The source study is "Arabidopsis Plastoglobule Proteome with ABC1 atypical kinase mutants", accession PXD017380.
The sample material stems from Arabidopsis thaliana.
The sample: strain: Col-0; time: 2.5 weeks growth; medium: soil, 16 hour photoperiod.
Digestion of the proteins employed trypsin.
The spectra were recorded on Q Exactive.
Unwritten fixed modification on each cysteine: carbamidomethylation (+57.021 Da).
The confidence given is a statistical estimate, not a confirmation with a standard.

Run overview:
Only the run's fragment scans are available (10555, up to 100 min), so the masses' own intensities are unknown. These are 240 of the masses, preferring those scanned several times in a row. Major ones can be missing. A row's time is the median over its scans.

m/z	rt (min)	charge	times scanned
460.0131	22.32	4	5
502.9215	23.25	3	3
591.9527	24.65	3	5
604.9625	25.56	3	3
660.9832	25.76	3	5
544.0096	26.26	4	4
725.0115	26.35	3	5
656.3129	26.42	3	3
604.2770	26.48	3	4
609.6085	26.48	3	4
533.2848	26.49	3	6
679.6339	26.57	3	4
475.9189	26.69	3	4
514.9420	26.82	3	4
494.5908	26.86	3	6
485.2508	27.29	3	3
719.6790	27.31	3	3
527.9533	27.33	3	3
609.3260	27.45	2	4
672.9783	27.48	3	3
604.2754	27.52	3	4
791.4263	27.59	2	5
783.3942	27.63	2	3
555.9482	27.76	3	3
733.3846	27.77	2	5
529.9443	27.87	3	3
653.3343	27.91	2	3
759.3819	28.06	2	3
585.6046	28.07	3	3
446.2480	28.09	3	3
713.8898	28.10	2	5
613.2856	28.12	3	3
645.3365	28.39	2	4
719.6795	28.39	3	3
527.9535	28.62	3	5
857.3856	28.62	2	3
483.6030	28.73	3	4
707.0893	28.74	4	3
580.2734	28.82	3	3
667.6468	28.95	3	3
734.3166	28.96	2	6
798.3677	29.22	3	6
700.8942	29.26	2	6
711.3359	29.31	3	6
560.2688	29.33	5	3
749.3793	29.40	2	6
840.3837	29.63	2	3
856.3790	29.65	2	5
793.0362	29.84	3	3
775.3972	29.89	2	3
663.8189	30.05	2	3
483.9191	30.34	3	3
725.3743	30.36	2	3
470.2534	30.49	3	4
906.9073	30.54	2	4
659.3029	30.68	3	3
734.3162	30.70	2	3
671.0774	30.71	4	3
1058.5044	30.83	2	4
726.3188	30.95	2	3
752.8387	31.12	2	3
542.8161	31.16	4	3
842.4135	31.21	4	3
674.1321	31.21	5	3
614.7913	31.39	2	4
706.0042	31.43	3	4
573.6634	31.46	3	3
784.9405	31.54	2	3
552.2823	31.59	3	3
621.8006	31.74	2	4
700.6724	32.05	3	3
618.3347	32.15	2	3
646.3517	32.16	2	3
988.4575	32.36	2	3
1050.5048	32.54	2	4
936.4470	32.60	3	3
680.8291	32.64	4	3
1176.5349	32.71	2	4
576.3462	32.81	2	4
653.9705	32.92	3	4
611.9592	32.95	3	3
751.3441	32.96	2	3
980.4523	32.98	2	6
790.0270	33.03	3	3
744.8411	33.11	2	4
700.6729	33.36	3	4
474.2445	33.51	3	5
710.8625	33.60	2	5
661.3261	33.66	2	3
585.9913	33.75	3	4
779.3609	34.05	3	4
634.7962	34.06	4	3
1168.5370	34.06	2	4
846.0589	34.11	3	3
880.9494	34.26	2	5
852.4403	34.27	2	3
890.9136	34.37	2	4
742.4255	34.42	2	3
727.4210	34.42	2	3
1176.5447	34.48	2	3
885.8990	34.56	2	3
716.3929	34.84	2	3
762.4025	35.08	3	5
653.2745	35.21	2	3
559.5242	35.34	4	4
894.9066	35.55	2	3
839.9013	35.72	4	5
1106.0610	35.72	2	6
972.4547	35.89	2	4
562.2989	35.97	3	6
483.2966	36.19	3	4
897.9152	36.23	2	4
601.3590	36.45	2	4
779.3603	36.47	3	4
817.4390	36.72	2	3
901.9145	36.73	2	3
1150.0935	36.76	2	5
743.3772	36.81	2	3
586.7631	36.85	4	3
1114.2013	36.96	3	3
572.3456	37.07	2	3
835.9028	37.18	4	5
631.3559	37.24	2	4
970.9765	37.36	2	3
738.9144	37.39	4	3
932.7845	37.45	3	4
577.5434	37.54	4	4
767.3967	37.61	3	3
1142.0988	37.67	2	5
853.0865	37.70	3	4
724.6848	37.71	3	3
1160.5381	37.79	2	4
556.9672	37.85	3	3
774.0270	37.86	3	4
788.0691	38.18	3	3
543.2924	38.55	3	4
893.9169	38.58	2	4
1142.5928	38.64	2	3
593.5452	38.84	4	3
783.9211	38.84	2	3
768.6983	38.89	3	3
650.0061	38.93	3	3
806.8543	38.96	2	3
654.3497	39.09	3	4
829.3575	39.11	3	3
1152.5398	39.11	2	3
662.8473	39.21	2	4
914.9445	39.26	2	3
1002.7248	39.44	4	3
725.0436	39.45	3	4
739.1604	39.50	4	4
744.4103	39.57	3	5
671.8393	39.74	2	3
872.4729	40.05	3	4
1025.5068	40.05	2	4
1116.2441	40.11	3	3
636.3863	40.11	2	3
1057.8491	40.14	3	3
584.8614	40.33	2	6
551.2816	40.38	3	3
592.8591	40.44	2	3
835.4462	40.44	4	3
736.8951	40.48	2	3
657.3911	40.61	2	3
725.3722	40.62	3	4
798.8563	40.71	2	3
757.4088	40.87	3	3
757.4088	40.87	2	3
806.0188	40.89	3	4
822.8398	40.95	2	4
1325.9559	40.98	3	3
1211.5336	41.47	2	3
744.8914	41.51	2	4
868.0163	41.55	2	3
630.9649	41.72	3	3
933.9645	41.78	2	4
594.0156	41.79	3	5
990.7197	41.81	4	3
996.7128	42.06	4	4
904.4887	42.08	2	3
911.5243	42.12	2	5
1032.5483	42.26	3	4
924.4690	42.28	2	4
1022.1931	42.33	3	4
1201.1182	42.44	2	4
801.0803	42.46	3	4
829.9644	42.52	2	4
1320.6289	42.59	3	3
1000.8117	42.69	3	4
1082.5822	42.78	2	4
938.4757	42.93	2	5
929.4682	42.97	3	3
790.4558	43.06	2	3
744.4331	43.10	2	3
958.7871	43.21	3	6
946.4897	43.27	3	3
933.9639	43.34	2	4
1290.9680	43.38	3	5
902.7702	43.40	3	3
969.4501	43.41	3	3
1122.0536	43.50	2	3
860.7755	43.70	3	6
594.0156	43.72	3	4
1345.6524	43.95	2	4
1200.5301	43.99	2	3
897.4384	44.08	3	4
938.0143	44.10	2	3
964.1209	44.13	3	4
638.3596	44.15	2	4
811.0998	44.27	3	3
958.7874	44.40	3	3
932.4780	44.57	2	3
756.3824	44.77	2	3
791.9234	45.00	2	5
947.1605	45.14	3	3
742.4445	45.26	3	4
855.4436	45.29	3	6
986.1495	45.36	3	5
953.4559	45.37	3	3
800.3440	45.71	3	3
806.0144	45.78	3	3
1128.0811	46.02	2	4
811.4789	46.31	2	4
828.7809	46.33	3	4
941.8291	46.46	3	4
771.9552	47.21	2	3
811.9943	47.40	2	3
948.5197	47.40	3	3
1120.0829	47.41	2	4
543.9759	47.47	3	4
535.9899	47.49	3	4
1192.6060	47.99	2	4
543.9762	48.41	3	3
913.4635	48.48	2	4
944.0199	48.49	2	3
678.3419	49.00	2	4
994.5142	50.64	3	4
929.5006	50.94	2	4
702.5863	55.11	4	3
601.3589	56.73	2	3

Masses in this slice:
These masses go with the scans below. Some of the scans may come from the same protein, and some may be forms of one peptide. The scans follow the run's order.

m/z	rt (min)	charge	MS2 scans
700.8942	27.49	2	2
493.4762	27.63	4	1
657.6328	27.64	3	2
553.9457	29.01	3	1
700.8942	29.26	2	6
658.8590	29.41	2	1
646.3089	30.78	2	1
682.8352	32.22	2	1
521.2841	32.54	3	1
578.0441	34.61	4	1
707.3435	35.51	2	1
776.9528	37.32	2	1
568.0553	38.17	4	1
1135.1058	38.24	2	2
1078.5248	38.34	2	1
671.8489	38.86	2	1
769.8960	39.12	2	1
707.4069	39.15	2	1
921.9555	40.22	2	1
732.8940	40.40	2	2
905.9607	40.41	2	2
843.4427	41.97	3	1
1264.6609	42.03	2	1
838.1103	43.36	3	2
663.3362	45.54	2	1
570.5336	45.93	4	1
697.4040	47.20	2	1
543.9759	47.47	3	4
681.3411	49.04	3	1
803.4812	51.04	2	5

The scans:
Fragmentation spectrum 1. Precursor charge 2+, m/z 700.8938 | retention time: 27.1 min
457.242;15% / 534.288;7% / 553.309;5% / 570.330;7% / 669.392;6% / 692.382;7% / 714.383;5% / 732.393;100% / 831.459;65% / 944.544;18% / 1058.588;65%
Matches: {"QQLSLVLQRCR": "90%"}
Fragment ions:
732.393 → y5
831.459 → y6 +V
944.544 → y7 +L
457.242 → b4
570.330 → b5 +L
669.392 → b6 +V
692.382 → parent-17^2+

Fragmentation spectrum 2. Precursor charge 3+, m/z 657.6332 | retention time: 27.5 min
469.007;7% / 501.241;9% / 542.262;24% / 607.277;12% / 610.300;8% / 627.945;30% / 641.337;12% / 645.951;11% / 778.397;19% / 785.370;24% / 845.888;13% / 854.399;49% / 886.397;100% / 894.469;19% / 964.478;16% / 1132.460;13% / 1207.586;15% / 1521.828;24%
Matches: {"AQSDNM[Oxidation]TDKWHVYMTK": "90%"}
Fragment ions:
542.262 → y4
641.337 → y5 +V
778.397 → y6 +H
964.478 → y7 +W
785.370 → y12^2+
886.397 → y14^2+ +SD
854.399 → y14-64^2+

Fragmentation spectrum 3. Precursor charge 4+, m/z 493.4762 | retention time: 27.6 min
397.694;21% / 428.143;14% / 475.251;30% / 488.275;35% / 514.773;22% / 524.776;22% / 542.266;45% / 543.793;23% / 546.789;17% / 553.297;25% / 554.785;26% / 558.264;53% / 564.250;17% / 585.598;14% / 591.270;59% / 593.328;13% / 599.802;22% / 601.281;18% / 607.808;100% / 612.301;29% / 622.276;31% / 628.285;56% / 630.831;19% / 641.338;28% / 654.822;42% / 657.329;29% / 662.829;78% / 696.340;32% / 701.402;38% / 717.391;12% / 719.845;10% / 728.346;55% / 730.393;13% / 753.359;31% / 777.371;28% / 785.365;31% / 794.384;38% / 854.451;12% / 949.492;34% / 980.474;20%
Matches: {"AQSDNMTDKWHVYM[Oxidation]TK": "99%"}
Fragment ions:
558.264 → y4
657.329 → y5 +V
794.384 → y6 +H
397.694 → y6^2+
980.474 → y7 +W
554.785 → y8^2+ +K
612.301 → y9^2+ +D
662.829 → y10^2+ +T
728.346 → y11^2+ +M
785.365 → y12^2+ +N
591.270 → y14^3+ +SD
730.393 → y6-64
777.371 → y6-17
719.845 → y11-17^2+

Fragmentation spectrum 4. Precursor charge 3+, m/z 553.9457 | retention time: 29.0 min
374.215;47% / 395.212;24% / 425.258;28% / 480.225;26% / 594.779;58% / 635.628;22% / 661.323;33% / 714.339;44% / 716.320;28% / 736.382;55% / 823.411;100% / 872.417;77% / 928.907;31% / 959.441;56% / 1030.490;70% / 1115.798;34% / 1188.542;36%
Matches: no reliable match

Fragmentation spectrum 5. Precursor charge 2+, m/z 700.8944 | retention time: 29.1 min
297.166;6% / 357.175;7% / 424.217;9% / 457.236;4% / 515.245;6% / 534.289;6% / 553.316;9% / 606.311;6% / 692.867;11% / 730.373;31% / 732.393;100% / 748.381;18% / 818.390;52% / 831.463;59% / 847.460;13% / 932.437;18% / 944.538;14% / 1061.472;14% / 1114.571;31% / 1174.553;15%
Same precursor as scan 1, but 2 min later. Shared peaks include that scan's b4, y5, y6 and y7.
Matches: {"QQLSLVLQRCR": "90%"}
Fragment ions:
732.393 → y5
831.463 → y6 +V
944.538 → y7 +L
457.236 → b4

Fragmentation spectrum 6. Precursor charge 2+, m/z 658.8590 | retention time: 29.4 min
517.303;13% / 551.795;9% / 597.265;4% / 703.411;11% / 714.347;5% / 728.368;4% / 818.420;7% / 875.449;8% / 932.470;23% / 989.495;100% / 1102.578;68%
Matches: {"TIIGGGDSVAAVEK": "99%"}
Fragment ions:
517.303 → y5
703.411 → y7 +SV
818.420 → y8 +D
875.449 → y9 +G
932.470 → y10 +G
989.495 → y11 +G
1102.578 → y12 +I
551.795 → y12^2+

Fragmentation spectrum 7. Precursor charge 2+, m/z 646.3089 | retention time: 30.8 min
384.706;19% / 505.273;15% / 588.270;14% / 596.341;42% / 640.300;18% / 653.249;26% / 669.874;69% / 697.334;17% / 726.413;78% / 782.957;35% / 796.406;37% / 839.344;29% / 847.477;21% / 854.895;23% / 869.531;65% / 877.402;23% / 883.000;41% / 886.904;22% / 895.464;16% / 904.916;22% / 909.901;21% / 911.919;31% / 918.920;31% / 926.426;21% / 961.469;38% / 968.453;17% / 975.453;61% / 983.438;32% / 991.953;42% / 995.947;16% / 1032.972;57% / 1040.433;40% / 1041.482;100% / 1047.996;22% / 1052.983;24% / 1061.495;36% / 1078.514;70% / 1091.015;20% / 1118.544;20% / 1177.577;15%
Matches: unassigned

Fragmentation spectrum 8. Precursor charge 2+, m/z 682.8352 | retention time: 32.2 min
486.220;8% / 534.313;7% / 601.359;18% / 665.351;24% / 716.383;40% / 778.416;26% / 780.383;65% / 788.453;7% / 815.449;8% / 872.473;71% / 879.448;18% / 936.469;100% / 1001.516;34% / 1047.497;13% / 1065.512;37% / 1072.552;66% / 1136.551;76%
Matches: {"EVAEGVDMM[Oxidation]IVR": "85%", "EVAEGVDM[Oxidation]MIVR": "15%"}
The doubt is over which residue is modified.
Fragment ions, assuming the first:
534.313 → y4
665.351 → y5 +M
780.383 → y6 +D
879.448 → y7 +V
936.469 → y8 +G
1065.512 → y9 +E
1136.551 → y10 +A
486.220 → b5
716.383 → y6-64
815.449 → y7-64
872.473 → y8-64
1001.516 → y9-64
1047.497 → y9-18
1072.552 → y10-64

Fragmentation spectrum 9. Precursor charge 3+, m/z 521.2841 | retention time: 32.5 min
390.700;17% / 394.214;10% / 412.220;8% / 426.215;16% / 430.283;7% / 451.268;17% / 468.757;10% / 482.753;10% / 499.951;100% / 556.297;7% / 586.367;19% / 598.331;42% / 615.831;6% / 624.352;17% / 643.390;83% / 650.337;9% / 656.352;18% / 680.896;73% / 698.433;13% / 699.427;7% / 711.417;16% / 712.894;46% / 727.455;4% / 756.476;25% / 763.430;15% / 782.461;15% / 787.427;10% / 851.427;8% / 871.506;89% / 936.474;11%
Matches: {"HLRPEM[Oxidation]ALFYLR": "99%"}
Fragment ions:
451.268 → y3 +YLR
598.331 → y4 +F
711.417 → y5 +L
782.461 → y6 +A
656.352 → y10^2+
712.894 → y11^2+ +L
390.700 → b6^2+
851.427 → b7 +A
426.215 → b7^2+
482.753 → b8^2+ +L
556.297 → b9^2+ +F
624.352 → y10-64^2+
680.896 → y11-64^2+
787.427 → b7-64
499.951 → parent-64^3+

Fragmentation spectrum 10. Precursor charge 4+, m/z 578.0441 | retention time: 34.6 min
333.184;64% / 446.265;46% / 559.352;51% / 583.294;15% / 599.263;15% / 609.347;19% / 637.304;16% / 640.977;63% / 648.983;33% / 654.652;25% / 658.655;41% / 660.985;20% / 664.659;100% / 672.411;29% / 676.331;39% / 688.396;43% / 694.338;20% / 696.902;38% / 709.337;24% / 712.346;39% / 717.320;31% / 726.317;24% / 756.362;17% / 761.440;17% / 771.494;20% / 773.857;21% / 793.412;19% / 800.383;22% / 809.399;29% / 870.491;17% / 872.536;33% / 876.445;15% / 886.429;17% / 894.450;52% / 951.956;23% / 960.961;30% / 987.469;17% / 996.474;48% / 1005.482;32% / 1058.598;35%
Matches: {"VGVAGVM[Oxidation]SHISTGGGASLELLEGK + an aluminium ion in place of three protons (+23.958 Da) (site open)": "35%", "VGVAGVMSH[Oxidation]ISTGGGASLELLEGK and an aluminium ion in place of three protons (+23.958 Da), position not fixed by the fragments": "5%"}
The doubt is over which residue is modified.
Fragment ions, assuming the first:
446.265 → y4
559.352 → y5 +L
712.346 → y6 +E[Cation:Al]
694.338 → y6-18
894.450 → y8-18

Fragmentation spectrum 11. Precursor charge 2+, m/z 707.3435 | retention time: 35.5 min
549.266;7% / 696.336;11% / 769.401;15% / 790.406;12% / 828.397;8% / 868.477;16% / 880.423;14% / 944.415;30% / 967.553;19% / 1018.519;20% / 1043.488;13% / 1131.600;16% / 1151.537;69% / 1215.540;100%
Matches: {"VVGDVTM[Oxidation]FSEWK": "90%"}
Fragment ions:
549.266 → y4
696.336 → y5 +F
944.415 → y7 +TM[Oxidation]
1043.488 → y8 +V
1215.540 → y10 +GD
880.423 → y7-64
1151.537 → y10-64

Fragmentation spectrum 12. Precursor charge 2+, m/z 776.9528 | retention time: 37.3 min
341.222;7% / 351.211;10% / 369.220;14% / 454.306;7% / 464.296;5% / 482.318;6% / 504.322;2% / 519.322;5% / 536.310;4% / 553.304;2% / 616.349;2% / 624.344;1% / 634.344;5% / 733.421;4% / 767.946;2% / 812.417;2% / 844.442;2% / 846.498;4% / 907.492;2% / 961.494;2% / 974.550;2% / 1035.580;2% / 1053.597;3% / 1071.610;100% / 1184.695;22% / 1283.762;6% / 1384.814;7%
Matches: {"PATVLPQLVDASTLK": "99%"}
Fragment ions:
519.322 → y5
634.344 → y6 +D
846.498 → y8 +LV
974.550 → y9 +Q
1071.610 → y10 +P
536.310 → y10^2+
1184.695 → y11 +L
1283.762 → y12 +V
1384.814 → y13 +T
369.220 → b4
1053.597 → y10-18
341.222 → a4
767.946 → parent-18^2+
553.304 → int(PQLVD)

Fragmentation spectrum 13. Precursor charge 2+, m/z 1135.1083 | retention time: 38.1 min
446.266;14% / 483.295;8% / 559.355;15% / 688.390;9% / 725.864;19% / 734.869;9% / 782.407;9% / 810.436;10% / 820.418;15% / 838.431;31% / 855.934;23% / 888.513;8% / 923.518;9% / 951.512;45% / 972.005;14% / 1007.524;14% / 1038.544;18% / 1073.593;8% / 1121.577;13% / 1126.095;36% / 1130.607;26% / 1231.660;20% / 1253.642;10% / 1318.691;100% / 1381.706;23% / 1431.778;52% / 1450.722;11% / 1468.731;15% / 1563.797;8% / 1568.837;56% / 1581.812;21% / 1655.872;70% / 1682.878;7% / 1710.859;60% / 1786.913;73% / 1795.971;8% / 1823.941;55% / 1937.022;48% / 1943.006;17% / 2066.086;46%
Matches: {"VGVAGVMSHISTGGGASLELLEGK": "99%"}
Fragment ions:
446.266 → y4
559.355 → y5 +L
688.390 → y6 +E
888.513 → y8 +SL
1073.593 → y11 +GGA
1130.607 → y12 +G
1231.660 → y13 +T
1318.691 → y14 +S
1431.778 → y15 +I
1568.837 → y16 +H
1655.872 → y17 +S
1786.913 → y18 +M
1943.006 → y20 +GV
972.005 → y20^2+
1007.524 → y21^2+ +A
483.295 → b6
838.431 → b9 +MSH
951.512 → b10 +I
1038.544 → b11 +S
1253.642 → b14 +TGG
1381.706 → b16 +GA
1468.731 → b17 +S
734.869 → b17^2+
1581.812 → b18 +L
1710.859 → b19 +E
855.934 → b19^2+
1823.941 → b20 +L
1937.022 → b21 +L
2066.086 → b22 +E
820.418 → b9-18
1121.577 → b12-18
1450.722 → b17-18
725.864 → b17-18^2+
1563.797 → b18-18
782.407 → b18-18^2+
810.436 → a9
923.518 → a10
1126.095 → parent-18^2+

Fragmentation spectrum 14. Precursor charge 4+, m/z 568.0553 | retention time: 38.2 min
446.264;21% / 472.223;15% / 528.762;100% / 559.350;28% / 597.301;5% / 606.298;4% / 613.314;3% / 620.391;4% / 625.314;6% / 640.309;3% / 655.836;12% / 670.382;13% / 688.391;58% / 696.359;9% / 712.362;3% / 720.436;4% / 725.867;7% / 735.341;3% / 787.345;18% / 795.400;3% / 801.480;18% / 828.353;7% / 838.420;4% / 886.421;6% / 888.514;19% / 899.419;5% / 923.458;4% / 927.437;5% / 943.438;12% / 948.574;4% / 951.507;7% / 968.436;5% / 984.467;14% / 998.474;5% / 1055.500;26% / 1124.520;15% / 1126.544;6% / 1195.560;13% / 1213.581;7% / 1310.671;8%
The same neutral mass as scan 13, at another charge and at about the same time. Recurring here: scan 13's b9, b10, y4, y5, y6 and y8.
Matches: {"VGVAGVMSHISTGGGASLELLEGK": "90%"}
Fragment ions:
446.264 → y4
559.350 → y5 +L
688.391 → y6 +E
801.480 → y7 +L
888.514 → y8 +S
838.420 → b9
951.507 → b10 +I
1310.671 → b15
655.836 → b15^2+
670.382 → y6-18
725.867 → b17-18^2+

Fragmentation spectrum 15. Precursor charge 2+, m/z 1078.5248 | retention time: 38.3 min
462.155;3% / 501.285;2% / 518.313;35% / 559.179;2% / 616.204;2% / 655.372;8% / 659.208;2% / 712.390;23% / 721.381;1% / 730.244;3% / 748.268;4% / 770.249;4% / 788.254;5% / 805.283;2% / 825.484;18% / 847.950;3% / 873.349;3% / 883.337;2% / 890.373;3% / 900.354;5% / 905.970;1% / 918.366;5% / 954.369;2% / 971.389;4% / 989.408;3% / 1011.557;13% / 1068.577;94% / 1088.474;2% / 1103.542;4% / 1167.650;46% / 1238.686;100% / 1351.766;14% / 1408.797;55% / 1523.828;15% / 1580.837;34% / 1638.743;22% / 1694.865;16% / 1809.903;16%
Matches: {"AGSMDNGDGIAVGWLGHPVFR": "99%"}
Fragment ions:
518.313 → y4
655.372 → y5 +H
712.390 → y6 +G
825.484 → y7 +L
1011.557 → y8 +W
1068.577 → y9 +G
1167.650 → y10 +V
1238.686 → y11 +A
1351.766 → y12 +I
1408.797 → y13 +G
1523.828 → y14 +D
1580.837 → y15 +G
1694.865 → y16 +N
847.950 → y16^2+
1809.903 → y17 +D
748.268 → b8
805.283 → b9 +G
918.366 → b10 +I
989.408 → b11 +A
1088.474 → b12 +V
1638.743 → b17
501.285 → y4-17
559.179 → b6-17
616.204 → b7-17
730.244 → b8-18
788.254 → b9-17
900.354 → b10-18
971.389 → b11-18
890.373 → a10

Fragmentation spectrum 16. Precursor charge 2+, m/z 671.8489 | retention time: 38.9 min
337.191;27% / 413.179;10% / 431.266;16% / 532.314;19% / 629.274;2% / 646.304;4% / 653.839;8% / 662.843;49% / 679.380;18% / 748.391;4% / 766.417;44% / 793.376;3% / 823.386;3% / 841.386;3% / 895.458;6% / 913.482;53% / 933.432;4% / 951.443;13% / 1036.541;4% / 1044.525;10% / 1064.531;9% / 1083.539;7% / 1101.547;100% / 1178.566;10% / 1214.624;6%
Matches: {"QIGMFSFTGLNK": "99%"}
Fragment ions:
431.266 → y4
532.314 → y5 +T
679.380 → y6 +F
766.417 → y7 +S
913.482 → y8 +F
1044.525 → y9 +M
1101.547 → y10 +G
1214.624 → y11 +I
748.391 → y7-18
895.458 → y8-18
1083.539 → y10-18
646.304 → b6-18
793.376 → b7-18
951.443 → b9-18
1064.531 → b10-18
1178.566 → b11-18
662.843 → parent-18^2+

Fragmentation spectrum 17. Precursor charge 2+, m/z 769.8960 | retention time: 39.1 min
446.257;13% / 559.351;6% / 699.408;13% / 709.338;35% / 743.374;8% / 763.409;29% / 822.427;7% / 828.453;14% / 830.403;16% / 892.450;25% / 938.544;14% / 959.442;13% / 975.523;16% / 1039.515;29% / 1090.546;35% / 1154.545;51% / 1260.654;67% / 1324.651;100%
Matches: {"TIGLDFEGM[Oxidation]IADIK": "99%"}
Fragment ions:
446.257 → y4
559.351 → y5 +I
763.409 → y7 +GM[Oxidation]
892.450 → y8 +E
1039.515 → y9 +F
1154.545 → y10 +D
1324.651 → y12 +GL
699.408 → y7-64
828.453 → y8-64
975.523 → y9-64
1090.546 → y10-64
1260.654 → y12-64

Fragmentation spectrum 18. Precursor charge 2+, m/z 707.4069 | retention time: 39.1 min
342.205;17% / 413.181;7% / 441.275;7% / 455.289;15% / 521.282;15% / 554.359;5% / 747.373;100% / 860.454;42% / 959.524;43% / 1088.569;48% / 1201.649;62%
Matches: {"VIIEVLPEWSTK": "99%"}
Fragment ions:
521.282 → y4
747.373 → y6 +PE
860.454 → y7 +L
959.524 → y8 +V
1088.569 → y9 +E
1201.649 → y10 +I
455.289 → b4
554.359 → b5 +V
342.205 → int(IEV)

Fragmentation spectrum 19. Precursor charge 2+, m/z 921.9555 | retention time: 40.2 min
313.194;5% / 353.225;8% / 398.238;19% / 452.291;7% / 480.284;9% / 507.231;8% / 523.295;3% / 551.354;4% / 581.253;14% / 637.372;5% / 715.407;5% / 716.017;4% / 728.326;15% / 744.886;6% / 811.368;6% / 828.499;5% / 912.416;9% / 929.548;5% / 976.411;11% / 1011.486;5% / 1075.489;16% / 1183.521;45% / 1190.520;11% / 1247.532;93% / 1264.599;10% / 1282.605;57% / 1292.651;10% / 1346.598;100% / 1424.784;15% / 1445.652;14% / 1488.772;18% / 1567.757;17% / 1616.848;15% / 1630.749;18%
Matches: {"IVANVVGDVTM[Oxidation]FSEW[Dioxidation]K": "85%"}
Fragment ions:
581.253 → y4
728.326 → y5 +F
976.411 → y7 +TM[Oxidation]
1075.489 → y8 +V
1190.520 → y9 +D
1247.532 → y10 +G
1346.598 → y11 +V
1445.652 → y12 +V
1630.749 → y14 +AN
398.238 → b4
811.368 → y6-64
912.416 → y7-64
1011.486 → y8-64
1282.605 → y11-64
480.284 → b5-17

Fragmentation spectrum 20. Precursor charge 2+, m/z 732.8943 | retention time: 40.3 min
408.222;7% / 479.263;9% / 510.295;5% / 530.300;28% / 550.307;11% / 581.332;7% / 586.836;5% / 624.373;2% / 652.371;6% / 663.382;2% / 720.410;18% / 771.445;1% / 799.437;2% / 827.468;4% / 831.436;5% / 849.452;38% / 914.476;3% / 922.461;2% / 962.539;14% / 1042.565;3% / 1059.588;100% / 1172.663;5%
Matches: {"EYLPIEGLAAFNK": "99%"}
Fragment ions:
408.222 → y3 +FNK
479.263 → y4 +A
550.307 → y5 +A
663.382 → y6 +L
720.410 → y7 +G
849.452 → y8 +E
962.539 → y9 +I
1059.588 → y10 +P
530.300 → y10^2+
1172.663 → y11 +L
586.836 → y11^2+
831.436 → y8-18
1042.565 → y10-17
510.295 → int(PIEGL)
581.332 → int(PIEGLA)

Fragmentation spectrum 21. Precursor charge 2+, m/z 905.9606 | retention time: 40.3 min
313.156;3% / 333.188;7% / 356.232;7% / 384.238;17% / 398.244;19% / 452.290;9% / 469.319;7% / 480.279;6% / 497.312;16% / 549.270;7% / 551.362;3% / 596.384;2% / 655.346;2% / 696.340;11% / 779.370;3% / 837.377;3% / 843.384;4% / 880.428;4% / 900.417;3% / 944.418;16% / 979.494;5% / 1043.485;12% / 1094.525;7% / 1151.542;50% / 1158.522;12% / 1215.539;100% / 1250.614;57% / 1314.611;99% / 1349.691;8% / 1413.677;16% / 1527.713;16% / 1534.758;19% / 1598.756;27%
Relative to scan 19, the neutral mass is about 31.99 Da lighter. Shared peaks include that scan's b4. Moved by the same mass: scan 19's y4 to 549.270, y5 to 696.340, y7 to 944.418, y8 to 1043.485, y9 to 1158.522.
Matches: {"IVANVVGDVTM[Oxidation]FSEWK": "99%"}
Fragment ions:
333.188 → y2 +WK
549.270 → y4 +SE
696.340 → y5 +F
843.384 → y6 +M[Oxidation]
944.418 → y7 +T
1043.485 → y8 +V
1158.522 → y9 +D
1215.539 → y10 +G
1314.611 → y11 +V
1413.677 → y12 +V
1527.713 → y13 +N
1598.756 → y14 +A
398.244 → b4
497.312 → b5 +V
596.384 → b6 +V
1349.691 → b13
880.428 → y7-64
979.494 → y8-64
1094.525 → y9-64
1151.542 → y10-64
1250.614 → y11-64
1534.758 → y14-64
480.279 → b5-17
469.319 → a5

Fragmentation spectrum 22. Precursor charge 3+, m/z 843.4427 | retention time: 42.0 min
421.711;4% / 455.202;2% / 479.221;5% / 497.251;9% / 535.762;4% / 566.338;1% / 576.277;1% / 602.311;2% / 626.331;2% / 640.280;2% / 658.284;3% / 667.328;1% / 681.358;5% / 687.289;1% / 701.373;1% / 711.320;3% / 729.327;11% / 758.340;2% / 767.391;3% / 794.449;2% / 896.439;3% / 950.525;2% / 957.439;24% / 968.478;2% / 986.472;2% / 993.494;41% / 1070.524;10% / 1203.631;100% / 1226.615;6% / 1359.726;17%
Matches: {"EM[Oxidation]PVGGAALDLVGVPLPEETFTAAK": "90%"}
Fragment ions:
767.391 → y7
896.439 → y8 +E
993.494 → y9 +P
497.251 → y9^2+
1203.631 → y11 +PL
1359.726 → y13 +GV
658.284 → b7
729.327 → b8 +A
957.439 → b10 +LD
1070.524 → b11 +L
1226.615 → b13 +VG
455.202 → b4-18
640.280 → b7-18
711.320 → b8-18

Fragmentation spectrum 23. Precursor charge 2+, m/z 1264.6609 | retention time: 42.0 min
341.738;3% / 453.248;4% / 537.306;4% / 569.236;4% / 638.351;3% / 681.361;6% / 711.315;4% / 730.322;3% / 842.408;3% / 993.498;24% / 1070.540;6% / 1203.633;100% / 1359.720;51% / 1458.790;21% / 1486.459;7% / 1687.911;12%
Same neutral mass as scan 22, in a different charge state and at about the same time. The peaks in common include scan 22's b11, y9, y11 and y13.
Matches: {"EM[Oxidation]PVGGAALDLVGVPLPEETFTAAK": "90%"}
Fragment ions:
537.306 → y5
638.351 → y6 +T
993.498 → y9 +PEE
1203.633 → y11 +PL
1359.720 → y13 +GV
1458.790 → y14 +V
842.408 → b9
1070.540 → b11 +DL
569.236 → b6-18
711.315 → b8-18
453.248 → int(PVGGAA)

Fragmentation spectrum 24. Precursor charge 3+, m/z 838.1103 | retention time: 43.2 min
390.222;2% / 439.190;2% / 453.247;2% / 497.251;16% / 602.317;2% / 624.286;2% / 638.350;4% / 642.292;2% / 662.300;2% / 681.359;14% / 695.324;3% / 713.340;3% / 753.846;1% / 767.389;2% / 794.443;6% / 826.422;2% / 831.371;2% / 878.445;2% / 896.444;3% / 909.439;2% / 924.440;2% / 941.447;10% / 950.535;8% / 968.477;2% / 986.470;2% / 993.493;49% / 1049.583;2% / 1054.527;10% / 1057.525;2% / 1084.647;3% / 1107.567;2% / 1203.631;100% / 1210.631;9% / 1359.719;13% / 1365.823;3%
Relative to scan 22, the neutral mass is about 16.00 Da lighter. Recurring here: that scan's y7, y8, y9, y9^2+, y11 and y13. Shifted by that mass: scan 22's b7 to 642.292, b8 to 713.340, b10 to 941.447, b11 to 1054.527, b13 to 1210.631.
Matches: {"EMPVGGAALDLVGVPLPEETFTAAK": "99%"}
Fragment ions:
638.350 → y6
767.389 → y7 +E
896.444 → y8 +E
993.493 → y9 +P
497.251 → y9^2+
1203.631 → y11 +PL
602.317 → y11^2+
1359.719 → y13 +GV
642.292 → b7
713.340 → b8 +A
826.422 → b9 +L
941.447 → b10 +D
1054.527 → b11 +L
1210.631 → b13 +VG
624.286 → b7-18
695.324 → b8-18
453.247 → int(PVGGAA)

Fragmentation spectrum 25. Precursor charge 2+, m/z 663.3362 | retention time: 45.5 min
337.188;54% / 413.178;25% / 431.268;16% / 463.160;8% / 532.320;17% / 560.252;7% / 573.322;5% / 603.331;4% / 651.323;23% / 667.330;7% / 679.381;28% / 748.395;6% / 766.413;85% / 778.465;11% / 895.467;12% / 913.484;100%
Relative to scan 16, this peptide measures about 17.03 Da lighter. The peaks in common include that scan's y4, y6, y7 and y8.
Matches: {"[Gln->pyro-Glu]-QIGMFSFTGLNK": "90%"}
Fragment ions:
431.268 → y4
679.381 → y6 +FT
766.413 → y7 +S
913.484 → y8 +F
413.178 → b4
560.252 → b5 +F
748.395 → y7-18
895.467 → y8-18

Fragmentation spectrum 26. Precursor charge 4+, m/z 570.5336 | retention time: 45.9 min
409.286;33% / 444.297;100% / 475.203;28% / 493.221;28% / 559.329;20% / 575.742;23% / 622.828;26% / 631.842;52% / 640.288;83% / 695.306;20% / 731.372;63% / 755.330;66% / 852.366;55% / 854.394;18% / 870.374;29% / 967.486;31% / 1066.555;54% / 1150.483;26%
Matches: {"M[Oxidation]PTFFETFPVVLVDGDGIVR and an aluminium ion in place of three protons (+23.958 Da), position not fixed by the fragments": "40%"}
Fragment ions:
444.297 → y4
755.330 → y7 +DGD[Cation:Al]
854.394 → y8 +V
967.486 → y9 +L
1066.555 → y10 +V
631.842 → y12^2+ +PV
493.221 → b4
640.288 → b5 +F
870.374 → b7 +ET
475.203 → b4-18
852.366 → b7-18
409.286 → int(PVVL)

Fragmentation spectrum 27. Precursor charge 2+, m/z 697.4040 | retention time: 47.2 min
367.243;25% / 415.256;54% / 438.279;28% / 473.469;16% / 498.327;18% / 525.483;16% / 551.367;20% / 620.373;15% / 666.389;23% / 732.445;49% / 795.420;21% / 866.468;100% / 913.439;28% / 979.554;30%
Matches: {"PGVIALDEAIPVTV": "90%"}
Fragment ions:
415.256 → y4
367.243 → b4
438.279 → b5 +A
551.367 → b6 +L
666.389 → b7 +D
795.420 → b8 +E
866.468 → b9 +A
979.554 → b10 +I

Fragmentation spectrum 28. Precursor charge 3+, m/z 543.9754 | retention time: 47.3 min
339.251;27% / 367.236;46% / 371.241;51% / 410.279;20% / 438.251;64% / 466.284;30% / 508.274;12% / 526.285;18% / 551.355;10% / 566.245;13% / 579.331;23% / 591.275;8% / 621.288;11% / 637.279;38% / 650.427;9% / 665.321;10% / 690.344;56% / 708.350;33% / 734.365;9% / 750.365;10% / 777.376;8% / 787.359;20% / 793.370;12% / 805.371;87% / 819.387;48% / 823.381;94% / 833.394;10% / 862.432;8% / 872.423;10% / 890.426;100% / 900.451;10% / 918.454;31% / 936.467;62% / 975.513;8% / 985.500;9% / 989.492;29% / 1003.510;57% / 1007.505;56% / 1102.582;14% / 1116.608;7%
Matches: {"VLPGVIALDEAIPVTV, carrying an aluminium ion in place of three protons (+23.958 Da) at an undetermined site": "35%"}
Fragment ions:
367.236 → b4
650.427 → b7 +VIA
1102.582 → b11

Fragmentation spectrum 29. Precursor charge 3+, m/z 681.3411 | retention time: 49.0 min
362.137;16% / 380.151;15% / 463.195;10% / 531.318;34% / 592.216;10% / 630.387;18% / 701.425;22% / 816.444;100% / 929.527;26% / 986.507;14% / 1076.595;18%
Matches: {"DTYLNTEEFIDAVAAELK": "90%"}
Fragment ions:
531.318 → y5
630.387 → y6 +V
701.425 → y7 +A
816.444 → y8 +D
929.527 → y9 +I
1076.595 → y10 +F
380.151 → b3 +DTY
362.137 → b3-18

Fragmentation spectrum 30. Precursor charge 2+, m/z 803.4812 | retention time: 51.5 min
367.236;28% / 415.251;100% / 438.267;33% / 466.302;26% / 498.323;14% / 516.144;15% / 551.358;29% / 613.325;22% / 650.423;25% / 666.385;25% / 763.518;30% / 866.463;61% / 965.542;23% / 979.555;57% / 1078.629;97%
Against scan 27, this peptide measures about 212.15 Da heavier. Recurring here: that scan's y4. Shifted by that mass: scan 27's b5 to 650.423 (b7 here), b6 to 763.518 (b8 here), b9 to 1078.629 (b11 here).
Matches: {"VLPGVIALDEAIPVTV": "90%"}
Fragment ions:
415.251 → y4
367.236 → b4
466.302 → b5 +V
650.423 → b7 +IA
763.518 → b8 +L
1078.629 → b11 +DEA
551.358 → int(PGVIAL)

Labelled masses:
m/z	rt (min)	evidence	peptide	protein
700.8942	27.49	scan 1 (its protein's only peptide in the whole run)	QQLSLVLQRCR	F-box domain-containing protein (A0A178V6X0) (rests on one peptide)
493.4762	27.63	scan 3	AQSDNMTDKWHVYM[Oxidation]TK	ASP5
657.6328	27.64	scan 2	AQSDNM[Oxidation]TDKWHVYMTK	ASP5
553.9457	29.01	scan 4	no label	-
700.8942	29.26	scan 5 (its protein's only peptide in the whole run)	QQLSLVLQRCR	F-box domain-containing protein (A0A178V6X0) (rests on one peptide)
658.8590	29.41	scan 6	TIIGGGDSVAAVEK	PGK1 (or a close relative)
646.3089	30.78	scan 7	no label	-
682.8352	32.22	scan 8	EVAEGVDMM[Oxidation]IVR (site uncertain)	IMDH1
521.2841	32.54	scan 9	HLRPEM[Oxidation]ALFYLR	IMDH1
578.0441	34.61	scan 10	VGVAGVM[Oxidation]SHISTGGGASLELLEGK with an aluminium ion in place of three protons (+23.958 Da); the site is not settled (only a guess)	PGK1 (or a close relative), if the peptide is right
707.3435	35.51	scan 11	VVGDVTM[Oxidation]FSEWK	ASP5
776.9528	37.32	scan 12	PATVLPQLVDASTLK	IMDH1 (or a close relative)
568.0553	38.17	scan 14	VGVAGVMSHISTGGGASLELLEGK	PGK1 (or a close relative)
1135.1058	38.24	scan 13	VGVAGVMSHISTGGGASLELLEGK	PGK1 (or a close relative)
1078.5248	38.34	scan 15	AGSMDNGDGIAVGWLGHPVFR	psbB
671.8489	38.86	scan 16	QIGMFSFTGLNK	ASP5
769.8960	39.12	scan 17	TIGLDFEGM[Oxidation]IADIK	ASP5
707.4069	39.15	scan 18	VIIEVLPEWSTK	PYRD
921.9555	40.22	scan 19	IVANVVGDVTM[Oxidation]FSEW[Dioxidation]K	ASP5
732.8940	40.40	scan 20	EYLPIEGLAAFNK	ASP5
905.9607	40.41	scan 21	IVANVVGDVTM[Oxidation]FSEWK	ASP5
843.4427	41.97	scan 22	EM[Oxidation]PVGGAALDLVGVPLPEETFTAAK	IMDH1
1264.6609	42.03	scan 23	EM[Oxidation]PVGGAALDLVGVPLPEETFTAAK	IMDH1
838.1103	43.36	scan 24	EMPVGGAALDLVGVPLPEETFTAAK	IMDH1
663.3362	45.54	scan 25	[Gln->pyro-Glu]-QIGMFSFTGLNK	ASP5
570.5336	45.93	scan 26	M[Oxidation]PTFFETFPVVLVDGDGIVR and an aluminium ion in place of three protons (+23.958 Da), position not fixed by the fragments (only a guess)	psbB, if the peptide is right
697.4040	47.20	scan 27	PGVIALDEAIPVTV	PGK1
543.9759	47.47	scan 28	VLPGVIALDEAIPVTV and an aluminium ion in place of three protons (+23.958 Da), position not fixed by the fragments (only a guess)	PGK1, if the peptide is right
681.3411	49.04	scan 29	DTYLNTEEFIDAVAAELK	CICDH
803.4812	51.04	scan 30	VLPGVIALDEAIPVTV	PGK1

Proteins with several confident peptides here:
- Scans 2, 3, 11, 16, 17, 19, 20, 21 and 25: 6 peptides of Aspartate aminotransferase, chloroplastic (ASP5, P46248). These scans cover residues 115-127, 205-218, 345-360 and 397-424 of its 453 residues.
- Scans 6, 13, 14, 27 and 30: 4 peptides of Phosphoglycerate kinase 1, chloroplastic (PGK1, Q9LD57). These scans cover residues 428-481 of its 481 residues. 2 of the peptides could also come from a close relative. Scans 10 and 28 may belong here too.
- Scans 8, 9, 12, 22, 23 and 24: 4 peptides of 3-isopropylmalate dehydrogenase 1, chloroplastic (IMDH1, Q9FMT1). These scans cover residues 84-108, 129-140, 151-165 and 167-178 of its 409 residues. 1 of the peptides could also come from a close relative.